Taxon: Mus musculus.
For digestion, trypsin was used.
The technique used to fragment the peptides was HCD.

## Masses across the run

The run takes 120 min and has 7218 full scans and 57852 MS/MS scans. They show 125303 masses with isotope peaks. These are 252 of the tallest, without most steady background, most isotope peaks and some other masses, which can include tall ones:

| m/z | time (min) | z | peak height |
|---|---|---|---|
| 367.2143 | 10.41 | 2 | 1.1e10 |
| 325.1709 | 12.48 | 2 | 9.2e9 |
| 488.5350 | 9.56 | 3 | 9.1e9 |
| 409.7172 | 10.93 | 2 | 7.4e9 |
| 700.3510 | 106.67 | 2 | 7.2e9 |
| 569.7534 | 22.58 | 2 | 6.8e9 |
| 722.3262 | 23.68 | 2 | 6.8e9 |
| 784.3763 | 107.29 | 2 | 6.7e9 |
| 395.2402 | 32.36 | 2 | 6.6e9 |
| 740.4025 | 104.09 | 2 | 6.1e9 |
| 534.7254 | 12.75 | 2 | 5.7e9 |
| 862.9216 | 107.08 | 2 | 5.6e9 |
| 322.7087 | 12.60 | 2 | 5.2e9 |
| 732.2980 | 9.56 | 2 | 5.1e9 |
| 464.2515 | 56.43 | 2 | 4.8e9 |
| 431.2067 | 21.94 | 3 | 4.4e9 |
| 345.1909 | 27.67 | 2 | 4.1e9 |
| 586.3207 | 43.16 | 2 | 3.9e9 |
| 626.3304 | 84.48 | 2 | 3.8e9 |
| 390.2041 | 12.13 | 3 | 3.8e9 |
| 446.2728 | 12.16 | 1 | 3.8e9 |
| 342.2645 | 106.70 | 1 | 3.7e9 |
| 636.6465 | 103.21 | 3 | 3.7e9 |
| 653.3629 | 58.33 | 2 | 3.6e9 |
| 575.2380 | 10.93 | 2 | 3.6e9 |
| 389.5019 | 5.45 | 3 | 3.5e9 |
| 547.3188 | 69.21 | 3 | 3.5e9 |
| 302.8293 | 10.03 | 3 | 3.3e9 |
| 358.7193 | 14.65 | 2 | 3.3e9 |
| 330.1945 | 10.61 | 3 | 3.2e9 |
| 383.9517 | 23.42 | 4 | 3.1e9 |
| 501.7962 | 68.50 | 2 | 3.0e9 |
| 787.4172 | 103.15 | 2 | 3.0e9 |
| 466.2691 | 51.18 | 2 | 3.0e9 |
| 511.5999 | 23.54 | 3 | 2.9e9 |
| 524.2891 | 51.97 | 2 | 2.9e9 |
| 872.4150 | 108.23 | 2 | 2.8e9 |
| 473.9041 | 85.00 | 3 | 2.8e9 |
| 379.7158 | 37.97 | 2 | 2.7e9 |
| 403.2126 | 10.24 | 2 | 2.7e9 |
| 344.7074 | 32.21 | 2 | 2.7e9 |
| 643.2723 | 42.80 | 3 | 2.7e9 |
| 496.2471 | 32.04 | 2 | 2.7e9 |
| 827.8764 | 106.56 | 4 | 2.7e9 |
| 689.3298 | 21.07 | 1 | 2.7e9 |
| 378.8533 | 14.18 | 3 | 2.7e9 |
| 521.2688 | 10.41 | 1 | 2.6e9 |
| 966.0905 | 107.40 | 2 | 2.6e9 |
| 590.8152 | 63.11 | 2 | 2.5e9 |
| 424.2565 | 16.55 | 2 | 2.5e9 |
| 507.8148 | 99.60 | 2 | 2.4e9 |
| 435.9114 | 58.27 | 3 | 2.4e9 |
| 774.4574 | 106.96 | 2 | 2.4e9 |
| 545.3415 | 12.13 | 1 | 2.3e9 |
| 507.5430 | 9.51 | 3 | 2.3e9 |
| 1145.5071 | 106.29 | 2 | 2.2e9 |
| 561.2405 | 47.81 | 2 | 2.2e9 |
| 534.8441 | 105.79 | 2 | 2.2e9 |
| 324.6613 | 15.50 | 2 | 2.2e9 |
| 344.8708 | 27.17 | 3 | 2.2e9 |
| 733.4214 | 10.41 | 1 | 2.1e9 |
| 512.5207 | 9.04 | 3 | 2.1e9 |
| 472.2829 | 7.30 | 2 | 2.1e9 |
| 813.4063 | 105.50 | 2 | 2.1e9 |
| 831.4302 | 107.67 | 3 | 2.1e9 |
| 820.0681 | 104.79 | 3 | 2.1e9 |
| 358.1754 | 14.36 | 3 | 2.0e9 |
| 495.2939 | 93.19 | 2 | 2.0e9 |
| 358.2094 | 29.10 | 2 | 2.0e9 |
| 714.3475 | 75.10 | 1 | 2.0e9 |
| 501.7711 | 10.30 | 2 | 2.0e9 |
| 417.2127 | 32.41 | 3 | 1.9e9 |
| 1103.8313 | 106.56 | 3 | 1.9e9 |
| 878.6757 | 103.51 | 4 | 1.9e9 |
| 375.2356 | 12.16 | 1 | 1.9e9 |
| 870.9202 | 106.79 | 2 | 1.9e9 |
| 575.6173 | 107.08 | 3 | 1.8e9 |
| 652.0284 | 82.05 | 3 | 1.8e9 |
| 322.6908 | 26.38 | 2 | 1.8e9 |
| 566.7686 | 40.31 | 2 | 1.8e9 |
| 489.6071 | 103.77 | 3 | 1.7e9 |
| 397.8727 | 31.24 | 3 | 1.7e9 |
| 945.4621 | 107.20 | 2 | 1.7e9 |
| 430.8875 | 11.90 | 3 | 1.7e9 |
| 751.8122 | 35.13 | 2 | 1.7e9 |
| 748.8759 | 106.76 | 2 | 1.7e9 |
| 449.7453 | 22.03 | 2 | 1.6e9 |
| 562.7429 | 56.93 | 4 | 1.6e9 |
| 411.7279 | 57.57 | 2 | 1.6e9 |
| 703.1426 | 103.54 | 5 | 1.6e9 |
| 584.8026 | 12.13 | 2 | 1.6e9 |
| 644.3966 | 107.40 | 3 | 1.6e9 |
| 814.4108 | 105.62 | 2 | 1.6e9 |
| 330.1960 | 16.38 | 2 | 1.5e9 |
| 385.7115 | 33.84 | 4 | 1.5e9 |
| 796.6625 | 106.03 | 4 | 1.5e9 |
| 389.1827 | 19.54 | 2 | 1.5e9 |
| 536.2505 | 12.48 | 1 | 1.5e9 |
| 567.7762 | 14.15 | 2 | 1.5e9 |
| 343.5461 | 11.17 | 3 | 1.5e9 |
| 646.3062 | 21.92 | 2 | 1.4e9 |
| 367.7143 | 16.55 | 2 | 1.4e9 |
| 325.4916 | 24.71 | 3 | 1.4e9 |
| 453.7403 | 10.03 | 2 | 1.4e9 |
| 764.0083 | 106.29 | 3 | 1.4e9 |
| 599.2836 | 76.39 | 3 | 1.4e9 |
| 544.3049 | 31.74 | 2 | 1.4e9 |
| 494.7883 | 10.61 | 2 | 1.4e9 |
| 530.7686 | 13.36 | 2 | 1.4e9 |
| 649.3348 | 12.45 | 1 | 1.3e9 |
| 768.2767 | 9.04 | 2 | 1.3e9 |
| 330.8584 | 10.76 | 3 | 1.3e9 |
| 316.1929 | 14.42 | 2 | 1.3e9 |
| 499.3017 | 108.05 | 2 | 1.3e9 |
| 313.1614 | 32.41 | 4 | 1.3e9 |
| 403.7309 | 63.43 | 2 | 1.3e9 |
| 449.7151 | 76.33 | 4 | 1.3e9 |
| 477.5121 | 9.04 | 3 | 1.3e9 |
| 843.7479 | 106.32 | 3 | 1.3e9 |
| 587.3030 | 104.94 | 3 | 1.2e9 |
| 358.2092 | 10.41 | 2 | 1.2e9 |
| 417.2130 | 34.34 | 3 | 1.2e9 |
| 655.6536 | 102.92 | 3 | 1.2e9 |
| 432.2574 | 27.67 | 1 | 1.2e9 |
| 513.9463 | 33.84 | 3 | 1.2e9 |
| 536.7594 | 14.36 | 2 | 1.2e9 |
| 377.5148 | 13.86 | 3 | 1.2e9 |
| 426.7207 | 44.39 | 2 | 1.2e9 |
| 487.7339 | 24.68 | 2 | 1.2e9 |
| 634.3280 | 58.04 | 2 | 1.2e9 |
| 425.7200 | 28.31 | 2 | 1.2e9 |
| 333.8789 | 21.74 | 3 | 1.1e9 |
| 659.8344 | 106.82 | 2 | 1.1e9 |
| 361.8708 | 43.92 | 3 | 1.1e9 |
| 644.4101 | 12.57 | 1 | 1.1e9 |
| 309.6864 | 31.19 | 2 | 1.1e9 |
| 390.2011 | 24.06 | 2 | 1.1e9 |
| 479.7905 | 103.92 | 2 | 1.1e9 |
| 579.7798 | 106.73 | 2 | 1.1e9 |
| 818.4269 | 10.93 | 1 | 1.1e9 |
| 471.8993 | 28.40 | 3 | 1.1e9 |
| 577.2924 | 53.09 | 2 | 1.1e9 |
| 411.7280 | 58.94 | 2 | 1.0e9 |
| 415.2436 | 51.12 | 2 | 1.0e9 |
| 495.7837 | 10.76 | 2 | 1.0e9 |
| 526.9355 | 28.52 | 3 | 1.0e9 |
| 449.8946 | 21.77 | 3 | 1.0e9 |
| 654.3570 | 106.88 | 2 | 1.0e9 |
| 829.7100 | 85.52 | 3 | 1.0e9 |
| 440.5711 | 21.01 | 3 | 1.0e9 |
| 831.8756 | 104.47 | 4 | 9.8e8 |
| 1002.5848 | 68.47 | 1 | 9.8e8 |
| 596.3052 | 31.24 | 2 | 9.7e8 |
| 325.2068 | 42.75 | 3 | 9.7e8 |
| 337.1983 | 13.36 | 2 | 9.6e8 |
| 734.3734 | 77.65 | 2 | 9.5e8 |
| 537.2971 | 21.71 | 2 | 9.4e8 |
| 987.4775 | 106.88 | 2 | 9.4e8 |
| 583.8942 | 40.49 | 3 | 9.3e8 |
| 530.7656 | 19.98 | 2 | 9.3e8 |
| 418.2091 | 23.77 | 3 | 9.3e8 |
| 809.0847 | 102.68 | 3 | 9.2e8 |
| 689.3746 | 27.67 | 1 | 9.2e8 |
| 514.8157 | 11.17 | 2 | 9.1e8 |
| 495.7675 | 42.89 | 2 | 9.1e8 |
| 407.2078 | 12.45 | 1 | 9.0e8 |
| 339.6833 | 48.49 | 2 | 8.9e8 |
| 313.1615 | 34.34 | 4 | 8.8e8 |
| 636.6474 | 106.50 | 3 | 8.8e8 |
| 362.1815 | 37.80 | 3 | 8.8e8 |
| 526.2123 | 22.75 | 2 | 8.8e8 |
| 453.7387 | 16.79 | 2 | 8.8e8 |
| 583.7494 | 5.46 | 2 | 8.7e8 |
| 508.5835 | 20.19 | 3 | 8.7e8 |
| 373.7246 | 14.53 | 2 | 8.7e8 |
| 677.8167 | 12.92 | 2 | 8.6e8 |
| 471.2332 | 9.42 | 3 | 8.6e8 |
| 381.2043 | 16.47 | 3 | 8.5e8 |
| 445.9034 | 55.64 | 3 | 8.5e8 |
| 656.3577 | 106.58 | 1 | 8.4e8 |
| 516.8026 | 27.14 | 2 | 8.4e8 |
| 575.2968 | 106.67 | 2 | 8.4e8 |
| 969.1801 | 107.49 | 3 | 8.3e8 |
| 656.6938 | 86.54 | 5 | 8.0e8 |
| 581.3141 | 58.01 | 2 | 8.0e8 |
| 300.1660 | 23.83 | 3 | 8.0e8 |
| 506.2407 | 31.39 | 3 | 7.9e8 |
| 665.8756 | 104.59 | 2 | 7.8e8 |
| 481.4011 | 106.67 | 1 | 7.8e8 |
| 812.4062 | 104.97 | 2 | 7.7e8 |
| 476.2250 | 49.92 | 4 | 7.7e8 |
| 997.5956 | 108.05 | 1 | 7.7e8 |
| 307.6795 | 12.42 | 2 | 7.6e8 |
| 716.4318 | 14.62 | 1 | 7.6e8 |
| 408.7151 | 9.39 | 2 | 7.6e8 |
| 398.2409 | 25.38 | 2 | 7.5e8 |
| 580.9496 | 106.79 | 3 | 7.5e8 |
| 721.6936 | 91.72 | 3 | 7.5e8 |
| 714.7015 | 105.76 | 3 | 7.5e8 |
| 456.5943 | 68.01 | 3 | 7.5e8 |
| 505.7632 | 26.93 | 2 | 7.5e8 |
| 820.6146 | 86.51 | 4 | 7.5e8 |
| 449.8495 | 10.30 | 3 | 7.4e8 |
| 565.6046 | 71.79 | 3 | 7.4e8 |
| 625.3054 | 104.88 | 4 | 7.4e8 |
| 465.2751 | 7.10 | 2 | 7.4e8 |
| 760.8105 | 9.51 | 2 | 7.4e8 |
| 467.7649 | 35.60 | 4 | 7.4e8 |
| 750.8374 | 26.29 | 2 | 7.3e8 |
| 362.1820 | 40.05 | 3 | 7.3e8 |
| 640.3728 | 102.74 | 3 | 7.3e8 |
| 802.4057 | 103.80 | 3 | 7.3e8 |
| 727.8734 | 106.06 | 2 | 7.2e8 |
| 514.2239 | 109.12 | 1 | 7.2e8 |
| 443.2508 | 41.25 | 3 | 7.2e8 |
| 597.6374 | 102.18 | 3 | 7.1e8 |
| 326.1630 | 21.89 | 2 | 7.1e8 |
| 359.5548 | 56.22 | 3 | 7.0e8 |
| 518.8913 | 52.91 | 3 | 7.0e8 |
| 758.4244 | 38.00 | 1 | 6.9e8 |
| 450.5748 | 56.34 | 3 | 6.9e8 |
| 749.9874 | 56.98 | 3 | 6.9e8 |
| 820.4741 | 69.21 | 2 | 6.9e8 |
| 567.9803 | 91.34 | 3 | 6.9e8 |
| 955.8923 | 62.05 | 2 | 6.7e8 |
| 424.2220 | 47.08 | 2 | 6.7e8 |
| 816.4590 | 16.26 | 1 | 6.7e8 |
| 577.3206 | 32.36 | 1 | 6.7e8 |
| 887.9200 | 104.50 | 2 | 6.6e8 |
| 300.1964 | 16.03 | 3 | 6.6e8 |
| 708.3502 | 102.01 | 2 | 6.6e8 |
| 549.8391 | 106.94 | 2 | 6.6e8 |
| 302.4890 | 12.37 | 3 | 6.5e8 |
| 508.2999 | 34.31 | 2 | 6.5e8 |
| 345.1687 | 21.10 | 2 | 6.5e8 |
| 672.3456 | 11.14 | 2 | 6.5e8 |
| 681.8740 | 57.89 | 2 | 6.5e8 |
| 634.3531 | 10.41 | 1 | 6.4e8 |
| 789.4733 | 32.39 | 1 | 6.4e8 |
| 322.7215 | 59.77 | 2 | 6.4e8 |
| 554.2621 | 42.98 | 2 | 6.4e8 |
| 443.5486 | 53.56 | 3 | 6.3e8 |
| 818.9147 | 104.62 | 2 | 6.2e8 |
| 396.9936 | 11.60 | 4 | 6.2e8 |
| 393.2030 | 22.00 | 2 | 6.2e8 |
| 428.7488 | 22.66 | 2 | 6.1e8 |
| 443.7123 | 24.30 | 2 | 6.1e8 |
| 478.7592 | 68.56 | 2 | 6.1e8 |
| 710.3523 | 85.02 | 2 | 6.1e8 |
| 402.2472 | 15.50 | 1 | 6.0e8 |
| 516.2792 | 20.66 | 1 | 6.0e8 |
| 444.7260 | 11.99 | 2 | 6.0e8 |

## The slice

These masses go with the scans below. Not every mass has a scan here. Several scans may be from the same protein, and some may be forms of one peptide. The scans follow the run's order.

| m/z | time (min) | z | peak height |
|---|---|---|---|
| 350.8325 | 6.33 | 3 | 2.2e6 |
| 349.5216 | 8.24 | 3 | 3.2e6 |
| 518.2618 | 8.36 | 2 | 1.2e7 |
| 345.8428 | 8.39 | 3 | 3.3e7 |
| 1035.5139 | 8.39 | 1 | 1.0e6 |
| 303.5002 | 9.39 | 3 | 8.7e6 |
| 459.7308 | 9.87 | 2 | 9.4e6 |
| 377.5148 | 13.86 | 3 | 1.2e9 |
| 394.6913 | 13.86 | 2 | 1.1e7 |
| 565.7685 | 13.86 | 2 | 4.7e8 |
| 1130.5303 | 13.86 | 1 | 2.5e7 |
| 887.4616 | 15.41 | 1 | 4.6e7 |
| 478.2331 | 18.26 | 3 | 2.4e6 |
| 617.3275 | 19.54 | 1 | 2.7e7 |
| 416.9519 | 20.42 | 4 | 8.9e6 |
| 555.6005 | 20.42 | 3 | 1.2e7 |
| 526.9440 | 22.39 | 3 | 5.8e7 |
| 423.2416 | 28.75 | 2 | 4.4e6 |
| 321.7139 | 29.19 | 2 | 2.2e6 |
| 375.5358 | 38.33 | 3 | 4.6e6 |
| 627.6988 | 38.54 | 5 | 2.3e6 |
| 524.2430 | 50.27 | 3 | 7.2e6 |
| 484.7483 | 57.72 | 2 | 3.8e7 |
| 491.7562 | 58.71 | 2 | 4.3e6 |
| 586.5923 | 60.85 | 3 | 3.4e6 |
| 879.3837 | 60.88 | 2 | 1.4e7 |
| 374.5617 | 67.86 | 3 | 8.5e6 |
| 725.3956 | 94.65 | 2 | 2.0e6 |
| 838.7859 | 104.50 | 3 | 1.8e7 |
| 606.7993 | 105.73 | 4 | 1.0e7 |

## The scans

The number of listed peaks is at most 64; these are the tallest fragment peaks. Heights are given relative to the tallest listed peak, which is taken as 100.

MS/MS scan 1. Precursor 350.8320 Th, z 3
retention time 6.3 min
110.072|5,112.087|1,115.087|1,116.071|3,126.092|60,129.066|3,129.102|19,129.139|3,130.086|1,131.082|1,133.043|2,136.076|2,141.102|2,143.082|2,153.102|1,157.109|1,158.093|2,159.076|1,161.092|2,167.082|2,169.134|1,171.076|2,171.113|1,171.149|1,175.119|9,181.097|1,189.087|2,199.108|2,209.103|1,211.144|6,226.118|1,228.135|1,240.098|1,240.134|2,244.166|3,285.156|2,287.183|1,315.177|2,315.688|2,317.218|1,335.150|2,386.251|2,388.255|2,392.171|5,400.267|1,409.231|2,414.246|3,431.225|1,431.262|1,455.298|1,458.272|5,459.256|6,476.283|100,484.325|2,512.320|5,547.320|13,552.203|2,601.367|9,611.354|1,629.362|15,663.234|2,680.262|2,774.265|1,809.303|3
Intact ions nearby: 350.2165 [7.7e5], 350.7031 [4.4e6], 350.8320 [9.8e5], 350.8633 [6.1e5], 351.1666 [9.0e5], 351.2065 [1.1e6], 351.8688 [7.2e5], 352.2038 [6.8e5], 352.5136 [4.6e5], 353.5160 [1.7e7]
What each peak is:
175.12  y1
335.15  y2
392.17  y3
552.20  y4
680.26  y5
809.30  y6
157.11  y1-18
158.09  y1-17
663.23  y5-17
112.09  imm R-17
133.04  imm C(cam)
Leading candidate: LKEQC[+57.0215]GC[+57.0215]R
Match confidence: 0.90
Competing matches: none

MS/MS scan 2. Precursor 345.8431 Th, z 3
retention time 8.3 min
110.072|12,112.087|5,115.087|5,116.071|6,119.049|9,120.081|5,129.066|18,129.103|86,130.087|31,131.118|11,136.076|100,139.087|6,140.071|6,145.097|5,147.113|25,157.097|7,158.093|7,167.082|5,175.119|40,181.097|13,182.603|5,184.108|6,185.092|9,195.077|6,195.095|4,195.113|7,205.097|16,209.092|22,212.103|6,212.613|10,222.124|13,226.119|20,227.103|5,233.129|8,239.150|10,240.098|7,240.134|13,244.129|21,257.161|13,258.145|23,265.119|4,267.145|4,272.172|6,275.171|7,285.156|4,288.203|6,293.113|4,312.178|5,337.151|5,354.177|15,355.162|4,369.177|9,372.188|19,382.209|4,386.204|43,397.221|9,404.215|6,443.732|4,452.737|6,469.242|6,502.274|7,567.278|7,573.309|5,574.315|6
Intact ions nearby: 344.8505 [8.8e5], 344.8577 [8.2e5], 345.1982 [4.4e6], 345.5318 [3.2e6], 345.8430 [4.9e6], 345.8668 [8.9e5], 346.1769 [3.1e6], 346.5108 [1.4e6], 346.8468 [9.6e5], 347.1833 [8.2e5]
What each peak is:
147.11  y1
275.17  y2
404.22  y3
567.28  y4
244.13  b2
372.19  b3
469.24  b4
129.10  y1-18
130.09  y1-17
257.16  y2-18
258.15  y2-17
386.20  y3-18
226.12  b2-18
227.10  b2-17
354.18  b3-18
355.16  b3-17
265.12  internal-YE-28
293.11  internal-YE
136.08  imm Y
Leading candidate: DKQPYEQK
Match confidence: 0.99
Competing matches: none

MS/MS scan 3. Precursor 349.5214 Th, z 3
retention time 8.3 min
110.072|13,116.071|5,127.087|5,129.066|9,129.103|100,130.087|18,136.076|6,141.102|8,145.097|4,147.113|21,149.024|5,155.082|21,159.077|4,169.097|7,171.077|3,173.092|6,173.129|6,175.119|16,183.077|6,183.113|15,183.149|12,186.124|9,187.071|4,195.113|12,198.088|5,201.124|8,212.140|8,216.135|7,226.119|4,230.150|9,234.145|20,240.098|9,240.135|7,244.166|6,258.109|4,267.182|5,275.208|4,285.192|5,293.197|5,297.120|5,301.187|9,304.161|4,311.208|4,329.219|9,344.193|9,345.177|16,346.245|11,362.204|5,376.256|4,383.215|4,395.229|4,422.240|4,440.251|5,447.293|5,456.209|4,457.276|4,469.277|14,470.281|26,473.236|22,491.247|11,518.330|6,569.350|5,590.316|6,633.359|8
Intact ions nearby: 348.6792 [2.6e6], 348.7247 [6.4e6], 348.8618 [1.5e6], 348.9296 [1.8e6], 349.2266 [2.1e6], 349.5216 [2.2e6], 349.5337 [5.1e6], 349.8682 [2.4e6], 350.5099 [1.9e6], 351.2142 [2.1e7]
What each peak is:
147.11  y1
275.21  y2
376.26  y3
447.29  y4
518.33  y5
633.36  y6
129.10  y1-18
130.09  y1-17
183.08  b2-18
297.12  b3-18
173.09  a2
Leading candidate: EANVDAATKK
Match confidence: 0.90
Competing matches: none

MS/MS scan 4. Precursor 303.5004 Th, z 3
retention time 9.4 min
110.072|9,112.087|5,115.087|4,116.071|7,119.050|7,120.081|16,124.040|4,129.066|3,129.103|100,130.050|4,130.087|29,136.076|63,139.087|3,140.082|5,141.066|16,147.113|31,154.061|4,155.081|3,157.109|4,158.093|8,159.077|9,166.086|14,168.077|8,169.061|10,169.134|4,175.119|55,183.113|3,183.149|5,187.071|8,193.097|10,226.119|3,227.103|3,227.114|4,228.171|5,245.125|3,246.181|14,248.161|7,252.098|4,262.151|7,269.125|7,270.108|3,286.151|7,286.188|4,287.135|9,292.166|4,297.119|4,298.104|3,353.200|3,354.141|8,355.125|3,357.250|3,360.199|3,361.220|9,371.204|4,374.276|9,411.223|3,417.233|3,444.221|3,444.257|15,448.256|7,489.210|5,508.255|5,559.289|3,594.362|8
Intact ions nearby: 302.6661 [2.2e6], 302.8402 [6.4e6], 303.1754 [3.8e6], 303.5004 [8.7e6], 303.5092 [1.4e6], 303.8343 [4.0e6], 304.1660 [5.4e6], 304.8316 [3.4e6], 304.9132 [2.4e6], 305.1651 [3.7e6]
What each peak is:
147.11  y1
246.18  y2
374.28  y3
594.36  y5
129.10  y1-18
130.09  y1-17
228.17  y2-18
357.25  y3-17
353.20  y6-18^2
168.08  b2-18
169.06  b2-17
297.12  b3-18
298.10  b3-17
354.14  b4-18
355.13  b4-17
158.09  a2
287.14  a3
448.26  internal-GYKV
136.08  imm Y
Leading candidate: QGEGYKVK
Match confidence: 0.99
Competing matches: none

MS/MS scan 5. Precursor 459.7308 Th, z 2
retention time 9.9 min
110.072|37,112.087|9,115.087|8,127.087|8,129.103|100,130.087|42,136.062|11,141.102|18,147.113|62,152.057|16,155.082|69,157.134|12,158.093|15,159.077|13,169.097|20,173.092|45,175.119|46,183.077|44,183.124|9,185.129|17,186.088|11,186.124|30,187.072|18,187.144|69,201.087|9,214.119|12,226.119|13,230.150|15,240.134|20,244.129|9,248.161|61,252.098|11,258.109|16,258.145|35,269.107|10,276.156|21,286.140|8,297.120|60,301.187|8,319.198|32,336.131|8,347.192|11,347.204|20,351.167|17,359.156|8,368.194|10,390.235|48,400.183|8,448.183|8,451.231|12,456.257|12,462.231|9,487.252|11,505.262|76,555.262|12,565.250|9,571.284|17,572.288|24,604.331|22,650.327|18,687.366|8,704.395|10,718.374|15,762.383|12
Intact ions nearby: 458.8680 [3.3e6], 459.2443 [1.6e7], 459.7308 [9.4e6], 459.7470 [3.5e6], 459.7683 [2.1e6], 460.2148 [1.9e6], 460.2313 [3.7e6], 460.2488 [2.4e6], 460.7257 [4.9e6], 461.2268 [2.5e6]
Relative to scan 3, the neutral mass is about 128.10 Da lighter. Recurring here: scan 3's y1. Moved by the same mass: scan 3's y3 to 248.16 (y2 here), y4 to 319.20 (y3 here), y5 to 390.24 (y4 here), y6 to 505.26 (y5 here).
What each peak is:
147.11  y1
248.16  y2
319.20  y3
390.24  y4
505.26  y5
604.33  y6
718.37  y7
201.09  b2
129.10  y1-18
130.09  y1-17
230.15  y2-18
301.19  y3-18
487.25  y5-18
244.13  y5-18^2
183.08  b2-18
297.12  b3-18
173.09  a2
258.11  internal-DAA
286.14  internal-VDA
359.16  internal-DAAT
400.18  internal-ANVD
Leading candidate: EANVDAATK
Match confidence: 0.99
Competing matches: none
Probably mixed in: RALDDTAR/2 at m/z 459.24, with y1 175.12, y3 347.20, b4 456.26, y4 462.23, b5 571.28

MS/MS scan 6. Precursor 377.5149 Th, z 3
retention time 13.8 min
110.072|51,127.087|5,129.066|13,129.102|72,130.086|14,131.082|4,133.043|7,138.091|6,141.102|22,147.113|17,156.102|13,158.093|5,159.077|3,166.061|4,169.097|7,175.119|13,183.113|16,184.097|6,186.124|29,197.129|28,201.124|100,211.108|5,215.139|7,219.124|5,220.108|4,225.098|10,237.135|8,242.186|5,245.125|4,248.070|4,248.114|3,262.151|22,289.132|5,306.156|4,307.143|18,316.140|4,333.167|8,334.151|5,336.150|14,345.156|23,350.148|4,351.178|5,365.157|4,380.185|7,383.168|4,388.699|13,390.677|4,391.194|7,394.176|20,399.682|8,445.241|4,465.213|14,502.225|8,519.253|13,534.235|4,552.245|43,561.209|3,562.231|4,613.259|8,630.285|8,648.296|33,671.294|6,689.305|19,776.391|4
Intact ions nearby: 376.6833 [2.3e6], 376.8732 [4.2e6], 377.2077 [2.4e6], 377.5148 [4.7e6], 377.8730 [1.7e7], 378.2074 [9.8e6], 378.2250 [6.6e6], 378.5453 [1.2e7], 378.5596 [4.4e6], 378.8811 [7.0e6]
What each peak is:
147.11  y1
307.14  y2
394.18  y3
465.21  y4
552.25  y5
689.31  y6
345.16  y6^2
129.10  y1-18
130.09  y1-17
289.13  y2-18
534.24  y5-18
671.29  y6-18
336.15  y6-18^2
211.11  b2-18
201.12  a2
131.08  internal-SA-28
159.08  internal-SA
225.10  internal-HS
237.14  internal-VH
248.07  internal-SC[+57.0215]
351.18  internal-NVH
383.17  internal-HSAS
110.07  imm H
133.04  imm C(cam)
Leading candidate: DLNVHSASC[+57.0215]K
Match confidence: 0.99
Competing matches: none

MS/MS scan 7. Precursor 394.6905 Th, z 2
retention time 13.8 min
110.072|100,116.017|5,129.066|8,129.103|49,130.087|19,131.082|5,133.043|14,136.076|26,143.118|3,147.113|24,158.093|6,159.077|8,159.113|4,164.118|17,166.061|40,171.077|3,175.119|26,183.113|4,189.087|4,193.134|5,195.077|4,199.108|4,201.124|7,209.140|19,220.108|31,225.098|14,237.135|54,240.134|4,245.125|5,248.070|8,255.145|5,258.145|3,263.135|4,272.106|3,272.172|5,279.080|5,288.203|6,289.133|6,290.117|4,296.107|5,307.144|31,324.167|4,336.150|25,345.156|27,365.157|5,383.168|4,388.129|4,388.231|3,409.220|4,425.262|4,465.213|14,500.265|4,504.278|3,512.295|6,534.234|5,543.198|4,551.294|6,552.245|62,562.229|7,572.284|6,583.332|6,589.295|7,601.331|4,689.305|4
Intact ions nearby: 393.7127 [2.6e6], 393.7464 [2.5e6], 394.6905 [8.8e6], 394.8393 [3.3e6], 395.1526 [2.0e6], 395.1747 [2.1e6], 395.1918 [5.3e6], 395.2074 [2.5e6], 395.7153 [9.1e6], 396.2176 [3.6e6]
Compared with scan 6, the neutral mass is about 342.16 Da lighter. The two peak together, so the shorter may have broken off the longer in the ion source. The peaks in common include scan 6's y1, y2, y4, y5, y6 and y6^2.
What each peak is:
147.11  y1
307.14  y2
465.21  y4
552.25  y5
689.31  y6
345.16  y6^2
237.14  b2
324.17  b3
129.10  y1-18
130.09  y1-17
289.13  y2-18
290.12  y2-17
534.23  y5-18
336.15  y6-18^2
209.14  a2
131.08  internal-SA-28
159.08  internal-SA
225.10  internal-HS
248.07  internal-SC[+57.0215]
383.17  internal-HSAS
110.07  imm H
133.04  imm C(cam)
Leading candidate: VHSASC[+57.0215]K
Match confidence: 0.98
Competing matches: none

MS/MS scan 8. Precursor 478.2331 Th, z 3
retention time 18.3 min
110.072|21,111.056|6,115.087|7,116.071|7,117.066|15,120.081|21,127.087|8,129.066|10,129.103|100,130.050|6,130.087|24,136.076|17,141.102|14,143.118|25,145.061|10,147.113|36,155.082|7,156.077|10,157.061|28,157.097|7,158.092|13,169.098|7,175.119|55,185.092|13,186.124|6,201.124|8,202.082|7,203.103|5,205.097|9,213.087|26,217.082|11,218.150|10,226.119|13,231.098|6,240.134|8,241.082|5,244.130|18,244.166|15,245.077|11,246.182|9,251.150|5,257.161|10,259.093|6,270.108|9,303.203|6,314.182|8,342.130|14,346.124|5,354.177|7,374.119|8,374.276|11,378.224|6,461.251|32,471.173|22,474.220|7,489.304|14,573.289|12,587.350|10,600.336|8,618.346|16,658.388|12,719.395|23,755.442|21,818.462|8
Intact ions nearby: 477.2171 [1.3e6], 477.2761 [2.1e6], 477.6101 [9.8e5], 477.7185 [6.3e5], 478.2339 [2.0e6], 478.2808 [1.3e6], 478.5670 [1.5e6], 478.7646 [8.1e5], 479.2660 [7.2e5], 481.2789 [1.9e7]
What each peak is:
147.11  y1
246.18  y2
374.28  y3
489.30  y4
618.35  y5
719.40  y6
818.46  y7
145.06  b2
129.10  y1-18
130.09  y1-17
600.34  y5-18
117.07  a2
Leading candidate: SGPDEEVTEDKVK
Match confidence: 0.99
Competing matches: none

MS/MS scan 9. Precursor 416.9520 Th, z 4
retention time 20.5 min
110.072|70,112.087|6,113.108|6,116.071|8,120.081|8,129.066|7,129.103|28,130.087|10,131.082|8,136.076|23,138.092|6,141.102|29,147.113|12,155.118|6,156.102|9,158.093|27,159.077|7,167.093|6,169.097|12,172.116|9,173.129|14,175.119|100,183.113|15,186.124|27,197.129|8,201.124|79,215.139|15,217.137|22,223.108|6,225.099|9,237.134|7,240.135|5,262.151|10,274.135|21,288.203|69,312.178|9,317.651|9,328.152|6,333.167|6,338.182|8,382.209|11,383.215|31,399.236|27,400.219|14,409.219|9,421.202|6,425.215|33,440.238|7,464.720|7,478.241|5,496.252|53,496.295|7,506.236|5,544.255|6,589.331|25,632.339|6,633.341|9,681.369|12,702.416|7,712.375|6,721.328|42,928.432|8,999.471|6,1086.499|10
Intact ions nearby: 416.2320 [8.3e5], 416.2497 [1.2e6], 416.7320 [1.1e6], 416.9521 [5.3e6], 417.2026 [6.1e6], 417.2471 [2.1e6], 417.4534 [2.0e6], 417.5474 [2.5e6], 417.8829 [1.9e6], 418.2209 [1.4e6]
Relative to scan 6, the neutral mass is about 534.26 Da heavier. Moved by the same mass: that scan's y1 to 681.37 (y5 here), y3 to 928.43 (y7 here), y4 to 999.47 (y8 here), y5 to 1086.50 (y9 here).
What each peak is:
175.12  y1
338.18  y2
425.22  y3
496.25  y4
681.37  y5
421.20  y6^2
928.43  y7
464.72  y7^2
999.47  y8
1086.50  y9
158.09  y1-17
478.24  y4-18
201.12  a2
131.08  internal-SA-28
159.08  internal-SA
225.10  internal-HS
237.13  internal-VH
110.07  imm H
112.09  imm R-17
136.08  imm Y
Leading candidate: DLNVHSASC[+57.0215]K[+57.0215]ASYR
Match confidence: 0.90
Competing matches: none

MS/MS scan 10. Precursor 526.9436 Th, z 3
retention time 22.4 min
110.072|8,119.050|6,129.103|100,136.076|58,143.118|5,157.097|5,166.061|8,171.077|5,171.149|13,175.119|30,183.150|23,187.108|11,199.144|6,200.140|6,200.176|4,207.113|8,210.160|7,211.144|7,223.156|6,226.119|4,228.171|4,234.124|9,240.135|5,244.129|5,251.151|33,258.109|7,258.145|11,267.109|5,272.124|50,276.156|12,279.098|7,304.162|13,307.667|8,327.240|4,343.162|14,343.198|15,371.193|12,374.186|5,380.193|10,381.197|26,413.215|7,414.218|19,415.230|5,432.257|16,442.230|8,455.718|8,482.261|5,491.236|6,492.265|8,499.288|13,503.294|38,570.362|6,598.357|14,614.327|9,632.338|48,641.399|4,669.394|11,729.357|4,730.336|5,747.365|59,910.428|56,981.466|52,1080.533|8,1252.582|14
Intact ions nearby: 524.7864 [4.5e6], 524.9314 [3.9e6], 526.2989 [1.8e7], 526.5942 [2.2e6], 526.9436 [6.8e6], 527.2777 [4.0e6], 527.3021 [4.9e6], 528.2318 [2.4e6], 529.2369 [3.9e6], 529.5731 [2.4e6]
What each peak is:
175.12  y1
304.16  y2
432.26  y3
503.29  y4
632.34  y5
747.37  y6
374.19  y6^2
910.43  y7
455.72  y7^2
981.47  y8
491.24  y8^2
1080.53  y9
1252.58  y11
228.17  b2
327.24  b3
499.29  b5
598.36  b6
669.39  b7
415.23  y3-17
614.33  y5-18
307.67  y5-18^2
729.36  y6-18
730.34  y6-17
210.16  b2-18
211.14  b2-17
482.26  b5-17
200.18  a2
570.36  a6
641.40  a7
129.10  internal-VG-28
157.10  internal-VG
171.15  internal-VV-28
199.14  internal-VV
200.14  internal-AK
240.14  internal-KE-18
258.15  internal-KE
272.12  internal-VGD
279.10  internal-YD
343.16  internal-GDVA
371.19  internal-VVGD
136.08  imm Y
Leading candidate: KVVGDVAYDEAKER
Match confidence: 0.99
Competing matches: none

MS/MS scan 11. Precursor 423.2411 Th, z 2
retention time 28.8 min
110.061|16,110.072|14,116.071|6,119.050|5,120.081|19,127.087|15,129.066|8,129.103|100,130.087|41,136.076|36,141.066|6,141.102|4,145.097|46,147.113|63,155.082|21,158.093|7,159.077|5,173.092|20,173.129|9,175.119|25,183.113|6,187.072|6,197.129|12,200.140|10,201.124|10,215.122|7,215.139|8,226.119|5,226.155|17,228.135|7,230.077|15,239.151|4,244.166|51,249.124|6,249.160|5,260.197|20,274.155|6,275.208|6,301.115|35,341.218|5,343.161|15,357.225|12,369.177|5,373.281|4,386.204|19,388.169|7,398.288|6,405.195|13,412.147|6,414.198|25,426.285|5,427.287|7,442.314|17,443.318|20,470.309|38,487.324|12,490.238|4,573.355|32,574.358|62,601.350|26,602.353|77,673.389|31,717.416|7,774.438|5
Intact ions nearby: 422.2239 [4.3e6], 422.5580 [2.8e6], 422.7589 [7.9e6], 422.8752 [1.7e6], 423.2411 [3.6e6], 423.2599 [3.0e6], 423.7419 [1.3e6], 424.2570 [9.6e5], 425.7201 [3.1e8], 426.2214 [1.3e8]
What each peak is:
147.11  y1
260.20  y2
373.28  y3
487.32  y4
244.17  y4^2
602.35  y5
673.39  y6
774.44  y7
173.09  b2
129.10  y1-18
130.09  y1-17
155.08  b2-18
226.12  b3-18
145.10  a2
301.12  internal-ADN
341.22  internal-NLI
343.16  internal-DNL
414.20  internal-ADNL
Leading candidate: ATADNLIK
Match confidence: 0.99
Competing matches: none

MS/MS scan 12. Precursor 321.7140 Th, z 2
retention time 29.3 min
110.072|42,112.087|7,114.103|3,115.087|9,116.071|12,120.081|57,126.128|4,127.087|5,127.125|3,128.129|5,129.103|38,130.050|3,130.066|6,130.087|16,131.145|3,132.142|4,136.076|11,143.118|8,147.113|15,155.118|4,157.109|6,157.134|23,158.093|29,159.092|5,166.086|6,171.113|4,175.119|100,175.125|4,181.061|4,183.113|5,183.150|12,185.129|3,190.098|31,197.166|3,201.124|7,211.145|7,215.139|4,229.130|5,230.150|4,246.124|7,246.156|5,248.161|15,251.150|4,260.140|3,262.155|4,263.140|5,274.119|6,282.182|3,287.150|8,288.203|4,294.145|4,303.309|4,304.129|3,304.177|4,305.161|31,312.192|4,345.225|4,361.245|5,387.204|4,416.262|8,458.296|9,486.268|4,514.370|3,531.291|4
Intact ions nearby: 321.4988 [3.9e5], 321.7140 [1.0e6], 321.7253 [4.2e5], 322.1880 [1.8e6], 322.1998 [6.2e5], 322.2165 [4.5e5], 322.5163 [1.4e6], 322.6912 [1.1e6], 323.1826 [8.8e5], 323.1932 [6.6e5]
What each peak is: no assignments
Leading candidate: no confident match

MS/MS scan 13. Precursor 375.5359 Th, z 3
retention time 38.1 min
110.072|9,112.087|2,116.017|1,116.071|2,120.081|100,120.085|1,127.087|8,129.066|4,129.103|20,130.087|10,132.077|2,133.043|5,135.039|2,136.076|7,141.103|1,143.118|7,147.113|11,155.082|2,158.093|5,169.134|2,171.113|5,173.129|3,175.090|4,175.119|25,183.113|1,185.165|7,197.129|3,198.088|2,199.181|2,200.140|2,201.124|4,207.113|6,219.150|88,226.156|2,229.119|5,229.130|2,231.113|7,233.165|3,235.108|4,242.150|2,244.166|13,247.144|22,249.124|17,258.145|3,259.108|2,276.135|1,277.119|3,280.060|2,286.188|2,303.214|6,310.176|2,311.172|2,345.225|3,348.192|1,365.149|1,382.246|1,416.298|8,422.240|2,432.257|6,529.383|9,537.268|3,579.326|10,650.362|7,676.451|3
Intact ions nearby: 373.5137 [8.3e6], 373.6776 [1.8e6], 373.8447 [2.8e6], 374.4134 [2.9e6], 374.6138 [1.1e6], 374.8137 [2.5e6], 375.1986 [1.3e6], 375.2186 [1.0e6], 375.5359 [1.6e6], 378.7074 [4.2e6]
What each peak is:
175.12  y1
303.21  y2
416.30  y3
529.38  y4
676.45  y5
382.25  y6^2
158.09  y1-17
286.19  y2-17
200.14  y3-17^2
348.19  internal-SFL
112.09  imm R-17
120.08  imm F
133.04  imm C(cam)
Leading candidate: NC[+57.0215]SSFLIKR
Match confidence: 0.99
Competing matches: none

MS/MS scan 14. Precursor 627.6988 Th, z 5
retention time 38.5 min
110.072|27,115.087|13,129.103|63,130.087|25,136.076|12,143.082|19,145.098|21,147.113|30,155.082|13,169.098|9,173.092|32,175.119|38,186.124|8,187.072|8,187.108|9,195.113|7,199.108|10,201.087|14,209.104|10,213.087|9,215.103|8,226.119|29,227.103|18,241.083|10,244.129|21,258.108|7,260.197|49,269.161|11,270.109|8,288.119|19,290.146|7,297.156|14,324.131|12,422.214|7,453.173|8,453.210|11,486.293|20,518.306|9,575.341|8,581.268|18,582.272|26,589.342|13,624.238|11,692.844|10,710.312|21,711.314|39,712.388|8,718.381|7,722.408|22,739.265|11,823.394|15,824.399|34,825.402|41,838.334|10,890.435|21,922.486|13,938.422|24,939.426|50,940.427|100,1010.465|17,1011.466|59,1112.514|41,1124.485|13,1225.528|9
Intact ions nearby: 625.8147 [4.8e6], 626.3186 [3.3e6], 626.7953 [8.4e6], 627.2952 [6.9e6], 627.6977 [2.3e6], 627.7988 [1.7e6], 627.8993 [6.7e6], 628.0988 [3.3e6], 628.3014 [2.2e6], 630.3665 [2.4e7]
What each peak is:
147.11  y1
260.20  y2
486.29  y4
712.39  y6
215.10  b2
838.33  b8
129.10  y1-18
130.09  y1-17
187.11  a2
110.07  imm H
Leading candidate: VDAHENGDQGKLQEETGEEEARPEPELK
Match confidence: 0.60
Competing matches: something unlisted 0.40
Probably mixed in: AATADLEQYDR/2 at m/z 626.79, with b2 143.08, y1 175.12, b3 244.13, y2 290.15, y3 453.21, y4 581.27, y5 710.31, y6 823.39, y7 938.42

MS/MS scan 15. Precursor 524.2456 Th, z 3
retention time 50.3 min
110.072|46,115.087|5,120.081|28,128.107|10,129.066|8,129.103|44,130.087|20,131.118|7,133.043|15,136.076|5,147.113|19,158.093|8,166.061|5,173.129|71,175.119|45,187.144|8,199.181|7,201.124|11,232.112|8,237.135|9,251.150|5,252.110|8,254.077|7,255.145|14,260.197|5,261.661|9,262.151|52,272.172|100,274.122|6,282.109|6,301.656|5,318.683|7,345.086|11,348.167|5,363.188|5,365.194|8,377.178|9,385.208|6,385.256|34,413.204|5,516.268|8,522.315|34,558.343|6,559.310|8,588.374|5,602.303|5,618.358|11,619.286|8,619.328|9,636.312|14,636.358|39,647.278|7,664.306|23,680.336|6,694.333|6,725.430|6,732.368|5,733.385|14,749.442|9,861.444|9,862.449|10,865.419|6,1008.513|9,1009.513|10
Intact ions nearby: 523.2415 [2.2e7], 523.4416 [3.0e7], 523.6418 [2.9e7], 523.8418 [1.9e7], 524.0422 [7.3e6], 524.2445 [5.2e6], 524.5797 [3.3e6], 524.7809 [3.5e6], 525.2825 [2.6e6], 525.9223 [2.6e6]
What each peak is:
175.12  y1
262.15  y2
377.18  y3
618.36  y5
733.39  y6
861.44  y7
1008.51  y8
201.12  b2
158.09  y1-17
619.29  y10-18^2
173.13  a2
120.08  imm F
133.04  imm C(cam)
1009.51  y8 isotope
Leading candidate: TVDSC[+57.0215]FQDLKDSR
Match confidence: 0.99
Competing matches: none

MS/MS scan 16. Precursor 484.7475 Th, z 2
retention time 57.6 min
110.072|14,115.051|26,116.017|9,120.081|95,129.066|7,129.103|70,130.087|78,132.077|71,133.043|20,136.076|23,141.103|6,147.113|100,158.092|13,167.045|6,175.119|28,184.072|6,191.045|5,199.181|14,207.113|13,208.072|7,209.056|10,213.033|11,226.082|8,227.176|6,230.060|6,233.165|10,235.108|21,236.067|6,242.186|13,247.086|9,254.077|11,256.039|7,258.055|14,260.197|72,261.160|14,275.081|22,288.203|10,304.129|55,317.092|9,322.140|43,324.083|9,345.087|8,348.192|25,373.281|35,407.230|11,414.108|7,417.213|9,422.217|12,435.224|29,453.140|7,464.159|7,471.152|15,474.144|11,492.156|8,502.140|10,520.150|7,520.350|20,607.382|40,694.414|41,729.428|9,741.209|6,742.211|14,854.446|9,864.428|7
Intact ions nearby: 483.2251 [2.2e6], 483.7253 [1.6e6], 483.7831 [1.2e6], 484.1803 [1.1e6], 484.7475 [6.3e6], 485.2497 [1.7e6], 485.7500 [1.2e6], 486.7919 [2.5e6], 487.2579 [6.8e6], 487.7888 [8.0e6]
Against scan 13, this peptide measures about 156.11 Da lighter. Shifted by that mass: that scan's y2 to 147.11 (y1 here), y3 to 260.20 (y2 here), y4 to 373.28 (y3 here), y5 to 520.35 (y4 here).
What each peak is:
147.11  y1
260.20  y2
373.28  y3
520.35  y4
607.38  y5
694.41  y6
854.45  y7
275.08  b2
129.10  y1-18
130.09  y1-17
242.19  y2-18
258.06  b2-17
345.09  b3-17
247.09  a2
199.18  internal-LI-28
207.11  internal-SF-28
227.18  internal-LI
233.17  internal-FL-28
235.11  internal-SF
261.16  internal-FL
304.13  internal-SSF-18
322.14  internal-SSF
348.19  internal-SFL
435.22  internal-SSFL
120.08  imm F
133.04  imm C(cam)
Leading candidate: NC[+57.0215]SSFLIK
Match confidence: 0.99
Competing matches: none

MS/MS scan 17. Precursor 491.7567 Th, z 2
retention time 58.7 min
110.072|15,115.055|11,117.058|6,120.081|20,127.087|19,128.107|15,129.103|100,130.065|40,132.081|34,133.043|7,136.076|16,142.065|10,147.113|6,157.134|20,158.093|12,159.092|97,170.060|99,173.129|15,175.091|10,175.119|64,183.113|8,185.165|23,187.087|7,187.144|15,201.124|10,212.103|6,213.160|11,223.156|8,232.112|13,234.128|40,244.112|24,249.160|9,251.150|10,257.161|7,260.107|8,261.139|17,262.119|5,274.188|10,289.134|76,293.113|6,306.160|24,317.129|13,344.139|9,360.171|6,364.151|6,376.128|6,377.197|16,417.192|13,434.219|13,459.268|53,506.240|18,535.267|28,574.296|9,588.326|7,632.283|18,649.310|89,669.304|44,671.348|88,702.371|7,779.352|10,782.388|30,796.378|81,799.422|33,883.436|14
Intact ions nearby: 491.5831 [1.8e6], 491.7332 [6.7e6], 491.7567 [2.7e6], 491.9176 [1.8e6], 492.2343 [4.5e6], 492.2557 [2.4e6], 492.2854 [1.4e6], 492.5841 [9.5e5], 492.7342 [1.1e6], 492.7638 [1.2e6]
What each peak is:
175.12  y1
306.16  y2
377.20  y3
506.24  y4
669.30  y5
782.39  y6
883.44  y7
201.12  b2
158.09  y1-17
289.13  y2-17
360.17  y3-17
183.11  b2-18
173.13  a2
364.15  internal-YEA
136.08  imm Y
Leading candidate: VTIYEAMR
Match confidence: 0.99
Competing matches: none
Probably mixed in: WFNTC[+57.0215]VR/2 at m/z 491.73, with y2 274.19, y3 434.22, y4 535.27, y5 649.31, y6 796.38

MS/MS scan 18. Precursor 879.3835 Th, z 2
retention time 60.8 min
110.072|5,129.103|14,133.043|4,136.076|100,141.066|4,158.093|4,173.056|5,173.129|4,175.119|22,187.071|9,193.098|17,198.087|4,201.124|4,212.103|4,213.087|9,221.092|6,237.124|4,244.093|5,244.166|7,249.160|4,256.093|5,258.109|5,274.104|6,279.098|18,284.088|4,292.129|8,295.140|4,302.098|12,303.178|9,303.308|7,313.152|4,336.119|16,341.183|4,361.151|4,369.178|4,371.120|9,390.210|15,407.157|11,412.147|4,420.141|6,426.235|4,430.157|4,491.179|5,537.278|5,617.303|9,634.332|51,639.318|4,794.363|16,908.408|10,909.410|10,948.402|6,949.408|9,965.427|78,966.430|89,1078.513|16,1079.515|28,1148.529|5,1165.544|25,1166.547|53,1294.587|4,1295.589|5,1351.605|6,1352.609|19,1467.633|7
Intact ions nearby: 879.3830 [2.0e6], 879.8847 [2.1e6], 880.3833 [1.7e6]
What each peak is:
175.12  y1
303.18  y2
390.21  y3
537.28  y4
634.33  y5
794.36  y6
908.41  y7
965.43  y8
1078.51  y9
1165.54  y10
1294.59  y11
1351.61  y12
292.13  b3
407.16  b4
158.09  y1-17
617.30  y5-17
948.40  y8-17
173.06  internal-DG
173.13  internal-SI-28
187.07  internal-GE
193.10  internal-GY-28
201.12  internal-SI
221.09  internal-GY
256.09  internal-GES-18
274.10  internal-GES
279.10  internal-YD
284.09  internal-DGE-18
302.10  internal-DGE
336.12  internal-GYD
133.04  imm C(cam)
136.08  imm Y
909.41  y7 isotope
966.43  y8 isotope
1295.59  y11 isotope
Leading candidate: AGYDGESIGNC[+57.0215]PFSQR
Match confidence: 0.99
Competing matches: none

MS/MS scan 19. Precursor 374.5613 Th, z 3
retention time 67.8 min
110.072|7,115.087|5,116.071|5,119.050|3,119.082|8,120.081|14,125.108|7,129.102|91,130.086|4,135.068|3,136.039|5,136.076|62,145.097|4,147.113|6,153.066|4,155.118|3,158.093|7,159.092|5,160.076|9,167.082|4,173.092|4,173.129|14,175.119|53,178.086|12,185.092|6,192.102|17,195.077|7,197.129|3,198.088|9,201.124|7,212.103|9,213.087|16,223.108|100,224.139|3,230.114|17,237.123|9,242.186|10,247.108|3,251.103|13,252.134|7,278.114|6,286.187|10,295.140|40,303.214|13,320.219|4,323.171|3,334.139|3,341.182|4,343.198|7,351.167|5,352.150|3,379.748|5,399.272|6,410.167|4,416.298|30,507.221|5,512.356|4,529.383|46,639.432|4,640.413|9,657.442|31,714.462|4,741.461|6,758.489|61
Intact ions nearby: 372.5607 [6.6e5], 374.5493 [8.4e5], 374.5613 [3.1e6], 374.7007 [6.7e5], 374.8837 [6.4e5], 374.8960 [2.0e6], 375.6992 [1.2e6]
What each peak is:
175.12  y1
303.21  y2
416.30  y3
529.38  y4
657.44  y5
758.49  y6
379.75  y6^2
201.12  b2
158.09  y1-17
286.19  y2-17
399.27  y3-17
512.36  y4-17
640.41  y5-17
741.46  y6-17
173.13  a2
212.10  internal-TQ-18
223.11  internal-SY-28
230.11  internal-TQ
242.19  internal-LK
251.10  internal-SY
334.14  internal-SYT-18
343.20  internal-TQL
352.15  internal-SYT
136.08  imm Y
Leading candidate: LSYTQLLKR
Match confidence: 0.99
Competing matches: none

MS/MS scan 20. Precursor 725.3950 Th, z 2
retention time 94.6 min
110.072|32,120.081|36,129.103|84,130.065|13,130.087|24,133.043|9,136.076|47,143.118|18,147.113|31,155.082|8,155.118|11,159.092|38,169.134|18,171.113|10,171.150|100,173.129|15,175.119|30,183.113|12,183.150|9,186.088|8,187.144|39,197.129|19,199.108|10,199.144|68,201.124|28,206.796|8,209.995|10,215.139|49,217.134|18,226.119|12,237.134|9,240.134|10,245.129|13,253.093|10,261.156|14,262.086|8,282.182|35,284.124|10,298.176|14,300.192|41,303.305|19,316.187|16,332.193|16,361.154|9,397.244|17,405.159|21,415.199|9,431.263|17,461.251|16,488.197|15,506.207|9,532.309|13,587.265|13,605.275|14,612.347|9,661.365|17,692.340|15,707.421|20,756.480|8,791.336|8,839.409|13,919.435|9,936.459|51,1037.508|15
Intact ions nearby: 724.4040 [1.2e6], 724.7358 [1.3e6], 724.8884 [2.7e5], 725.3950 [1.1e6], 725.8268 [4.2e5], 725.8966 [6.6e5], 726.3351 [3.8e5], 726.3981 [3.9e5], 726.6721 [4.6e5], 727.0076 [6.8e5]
What each peak is:
147.11  y1
261.16  y2
332.19  y3
431.26  y4
532.31  y5
692.34  y6
839.41  y7
936.46  y8
1037.51  y9
199.14  b2
300.19  b3
129.10  y1-18
130.09  y1-17
919.44  y8-17
282.18  b3-18
171.15  a2
298.18  internal-TLT-18
316.19  internal-TLT
361.15  internal-C[+57.0215]TV
405.16  internal-PFC[+57.0215]
506.21  internal-TPFC[+57.0215]
605.28  internal-PFC[+57.0215]TV
120.08  imm F
133.04  imm C(cam)
Leading candidate: VVTLTPFC[+57.0215]TVANK
Match confidence: 0.99
Competing matches: none

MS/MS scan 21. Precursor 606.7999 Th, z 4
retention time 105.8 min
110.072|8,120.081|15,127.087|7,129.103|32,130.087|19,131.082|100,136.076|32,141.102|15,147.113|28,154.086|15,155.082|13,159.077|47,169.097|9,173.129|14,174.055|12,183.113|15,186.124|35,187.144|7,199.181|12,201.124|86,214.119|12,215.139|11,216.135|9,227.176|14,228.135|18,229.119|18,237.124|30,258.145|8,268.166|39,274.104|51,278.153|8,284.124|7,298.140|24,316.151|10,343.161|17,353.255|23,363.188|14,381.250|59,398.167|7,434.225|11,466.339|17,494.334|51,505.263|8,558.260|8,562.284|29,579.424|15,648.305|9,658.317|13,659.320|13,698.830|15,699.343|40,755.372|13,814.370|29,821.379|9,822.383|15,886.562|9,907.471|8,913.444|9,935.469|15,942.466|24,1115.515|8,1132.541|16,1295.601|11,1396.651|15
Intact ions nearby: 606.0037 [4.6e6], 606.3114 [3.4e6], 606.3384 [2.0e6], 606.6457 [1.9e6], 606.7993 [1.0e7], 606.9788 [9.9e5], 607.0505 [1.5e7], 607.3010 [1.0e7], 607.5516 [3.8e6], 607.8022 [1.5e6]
What each peak is:
147.11  y1
363.19  y3
434.23  y4
505.26  y5
562.28  y6
699.34  y7
814.37  y8
942.47  y9
1132.54  y10
1295.60  y11
648.31  y11^2
1396.65  y12
698.83  y12^2
755.37  y13^2
159.08  b2
274.10  b3
129.10  y1-18
130.09  y1-17
258.15  y2-18
1115.52  y10-17
558.26  y10-17^2
131.08  a2
173.13  internal-SI-28
183.11  internal-SI-18
186.12  internal-NV-28
187.14  internal-IT-28
199.18  internal-II-28
201.12  internal-SI
214.12  internal-NV
215.14  internal-IT
227.18  internal-II
228.14  internal-LN
229.12  internal-DL
298.14  internal-DSI-18
316.15  internal-DSI
343.16  internal-DLN
110.07  imm H
136.08  imm Y
Leading candidate: SADLNVDSIITYW[+3.9949]KDHGAASEK
Match confidence: 0.90
Competing matches: none

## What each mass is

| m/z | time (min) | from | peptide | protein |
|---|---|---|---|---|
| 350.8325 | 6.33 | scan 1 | LKEQC[+57.0215]GC[+57.0215]R | Gale |
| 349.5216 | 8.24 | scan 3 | EANVDAATKK | Ank3 |
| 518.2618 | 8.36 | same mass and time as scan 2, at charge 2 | DKQPYEQK | Hmgb2 |
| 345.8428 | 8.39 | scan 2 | DKQPYEQK | Hmgb2 |
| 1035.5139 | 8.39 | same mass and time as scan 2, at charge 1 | DKQPYEQK | Hmgb2 |
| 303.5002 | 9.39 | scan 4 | QGEGYKVK | Ank3 |
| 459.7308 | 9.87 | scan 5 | EANVDAATK | Ank3 |
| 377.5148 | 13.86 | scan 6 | DLNVHSASC[+57.0215]K | Chil4 |
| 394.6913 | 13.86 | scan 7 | VHSASC[+57.0215]K | Chil4 |
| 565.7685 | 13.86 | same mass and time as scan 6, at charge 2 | DLNVHSASC[+57.0215]K | Chil4 |
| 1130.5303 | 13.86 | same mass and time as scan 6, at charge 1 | DLNVHSASC[+57.0215]K | Chil4 |
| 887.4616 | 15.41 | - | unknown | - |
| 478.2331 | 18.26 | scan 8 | SGPDEEVTEDKVK | Ank3 |
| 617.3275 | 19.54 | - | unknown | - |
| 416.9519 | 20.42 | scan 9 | DLNVHSASC[+57.0215]K[+57.0215]ASYR | Chil4 |
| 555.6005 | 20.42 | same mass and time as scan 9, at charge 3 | DLNVHSASC[+57.0215]K[+57.0215]ASYR | Chil4 |
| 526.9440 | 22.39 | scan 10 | KVVGDVAYDEAKER | Mthfd1 |
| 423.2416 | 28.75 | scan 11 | ATADNLIK | Eci1 |
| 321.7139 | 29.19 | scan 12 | unknown | - |
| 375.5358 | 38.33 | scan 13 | NC[+57.0215]SSFLIKR | Rpl28 |
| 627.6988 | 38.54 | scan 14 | VDAHENGDQGKLQEETGEEEARPEPELK (uncertain) | Clic6, if the peptide is right |
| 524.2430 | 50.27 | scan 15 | TVDSC[+57.0215]FQDLKDSR | Lztfl1 |
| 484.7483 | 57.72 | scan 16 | NC[+57.0215]SSFLIK | Rpl28 |
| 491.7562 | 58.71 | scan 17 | VTIYEAMR | Plec |
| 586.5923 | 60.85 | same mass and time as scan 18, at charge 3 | AGYDGESIGNC[+57.0215]PFSQR | Clic6 |
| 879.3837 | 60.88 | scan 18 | AGYDGESIGNC[+57.0215]PFSQR | Clic6 |
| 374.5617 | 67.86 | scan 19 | LSYTQLLKR | Plec |
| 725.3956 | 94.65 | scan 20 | VVTLTPFC[+57.0215]TVANK | Vps13c |
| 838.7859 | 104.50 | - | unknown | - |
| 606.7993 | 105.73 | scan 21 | SADLNVDSIITYW[+3.9949]KDHGAASEK | Chil4 |

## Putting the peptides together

- Scans 3, 4, 5 and 8: 4 peptides of Ankyrin-3 (Ank3, G5E8K5). These scans cover residues 80-89, 1731-1743 and 1941-1948 of its 1961 residues.
- Scans 6, 7, 9 and 21: 4 peptides of Chitinase-like protein 4 (Chil4, Q91Z98). These scans cover residues 238-259 and 386-399 of its 402 residues.
- Scans 13 and 16: 2 peptides of Large ribosomal subunit protein eL28 (Rpl28, P41105). These scans cover residues 12-20 of its 137 residues.
- Scans 17 and 19: 2 peptides of Plectin (Plec, Q9QXS1). These scans cover residues 3513-3520 and 3999-4007 of its 4691 residues.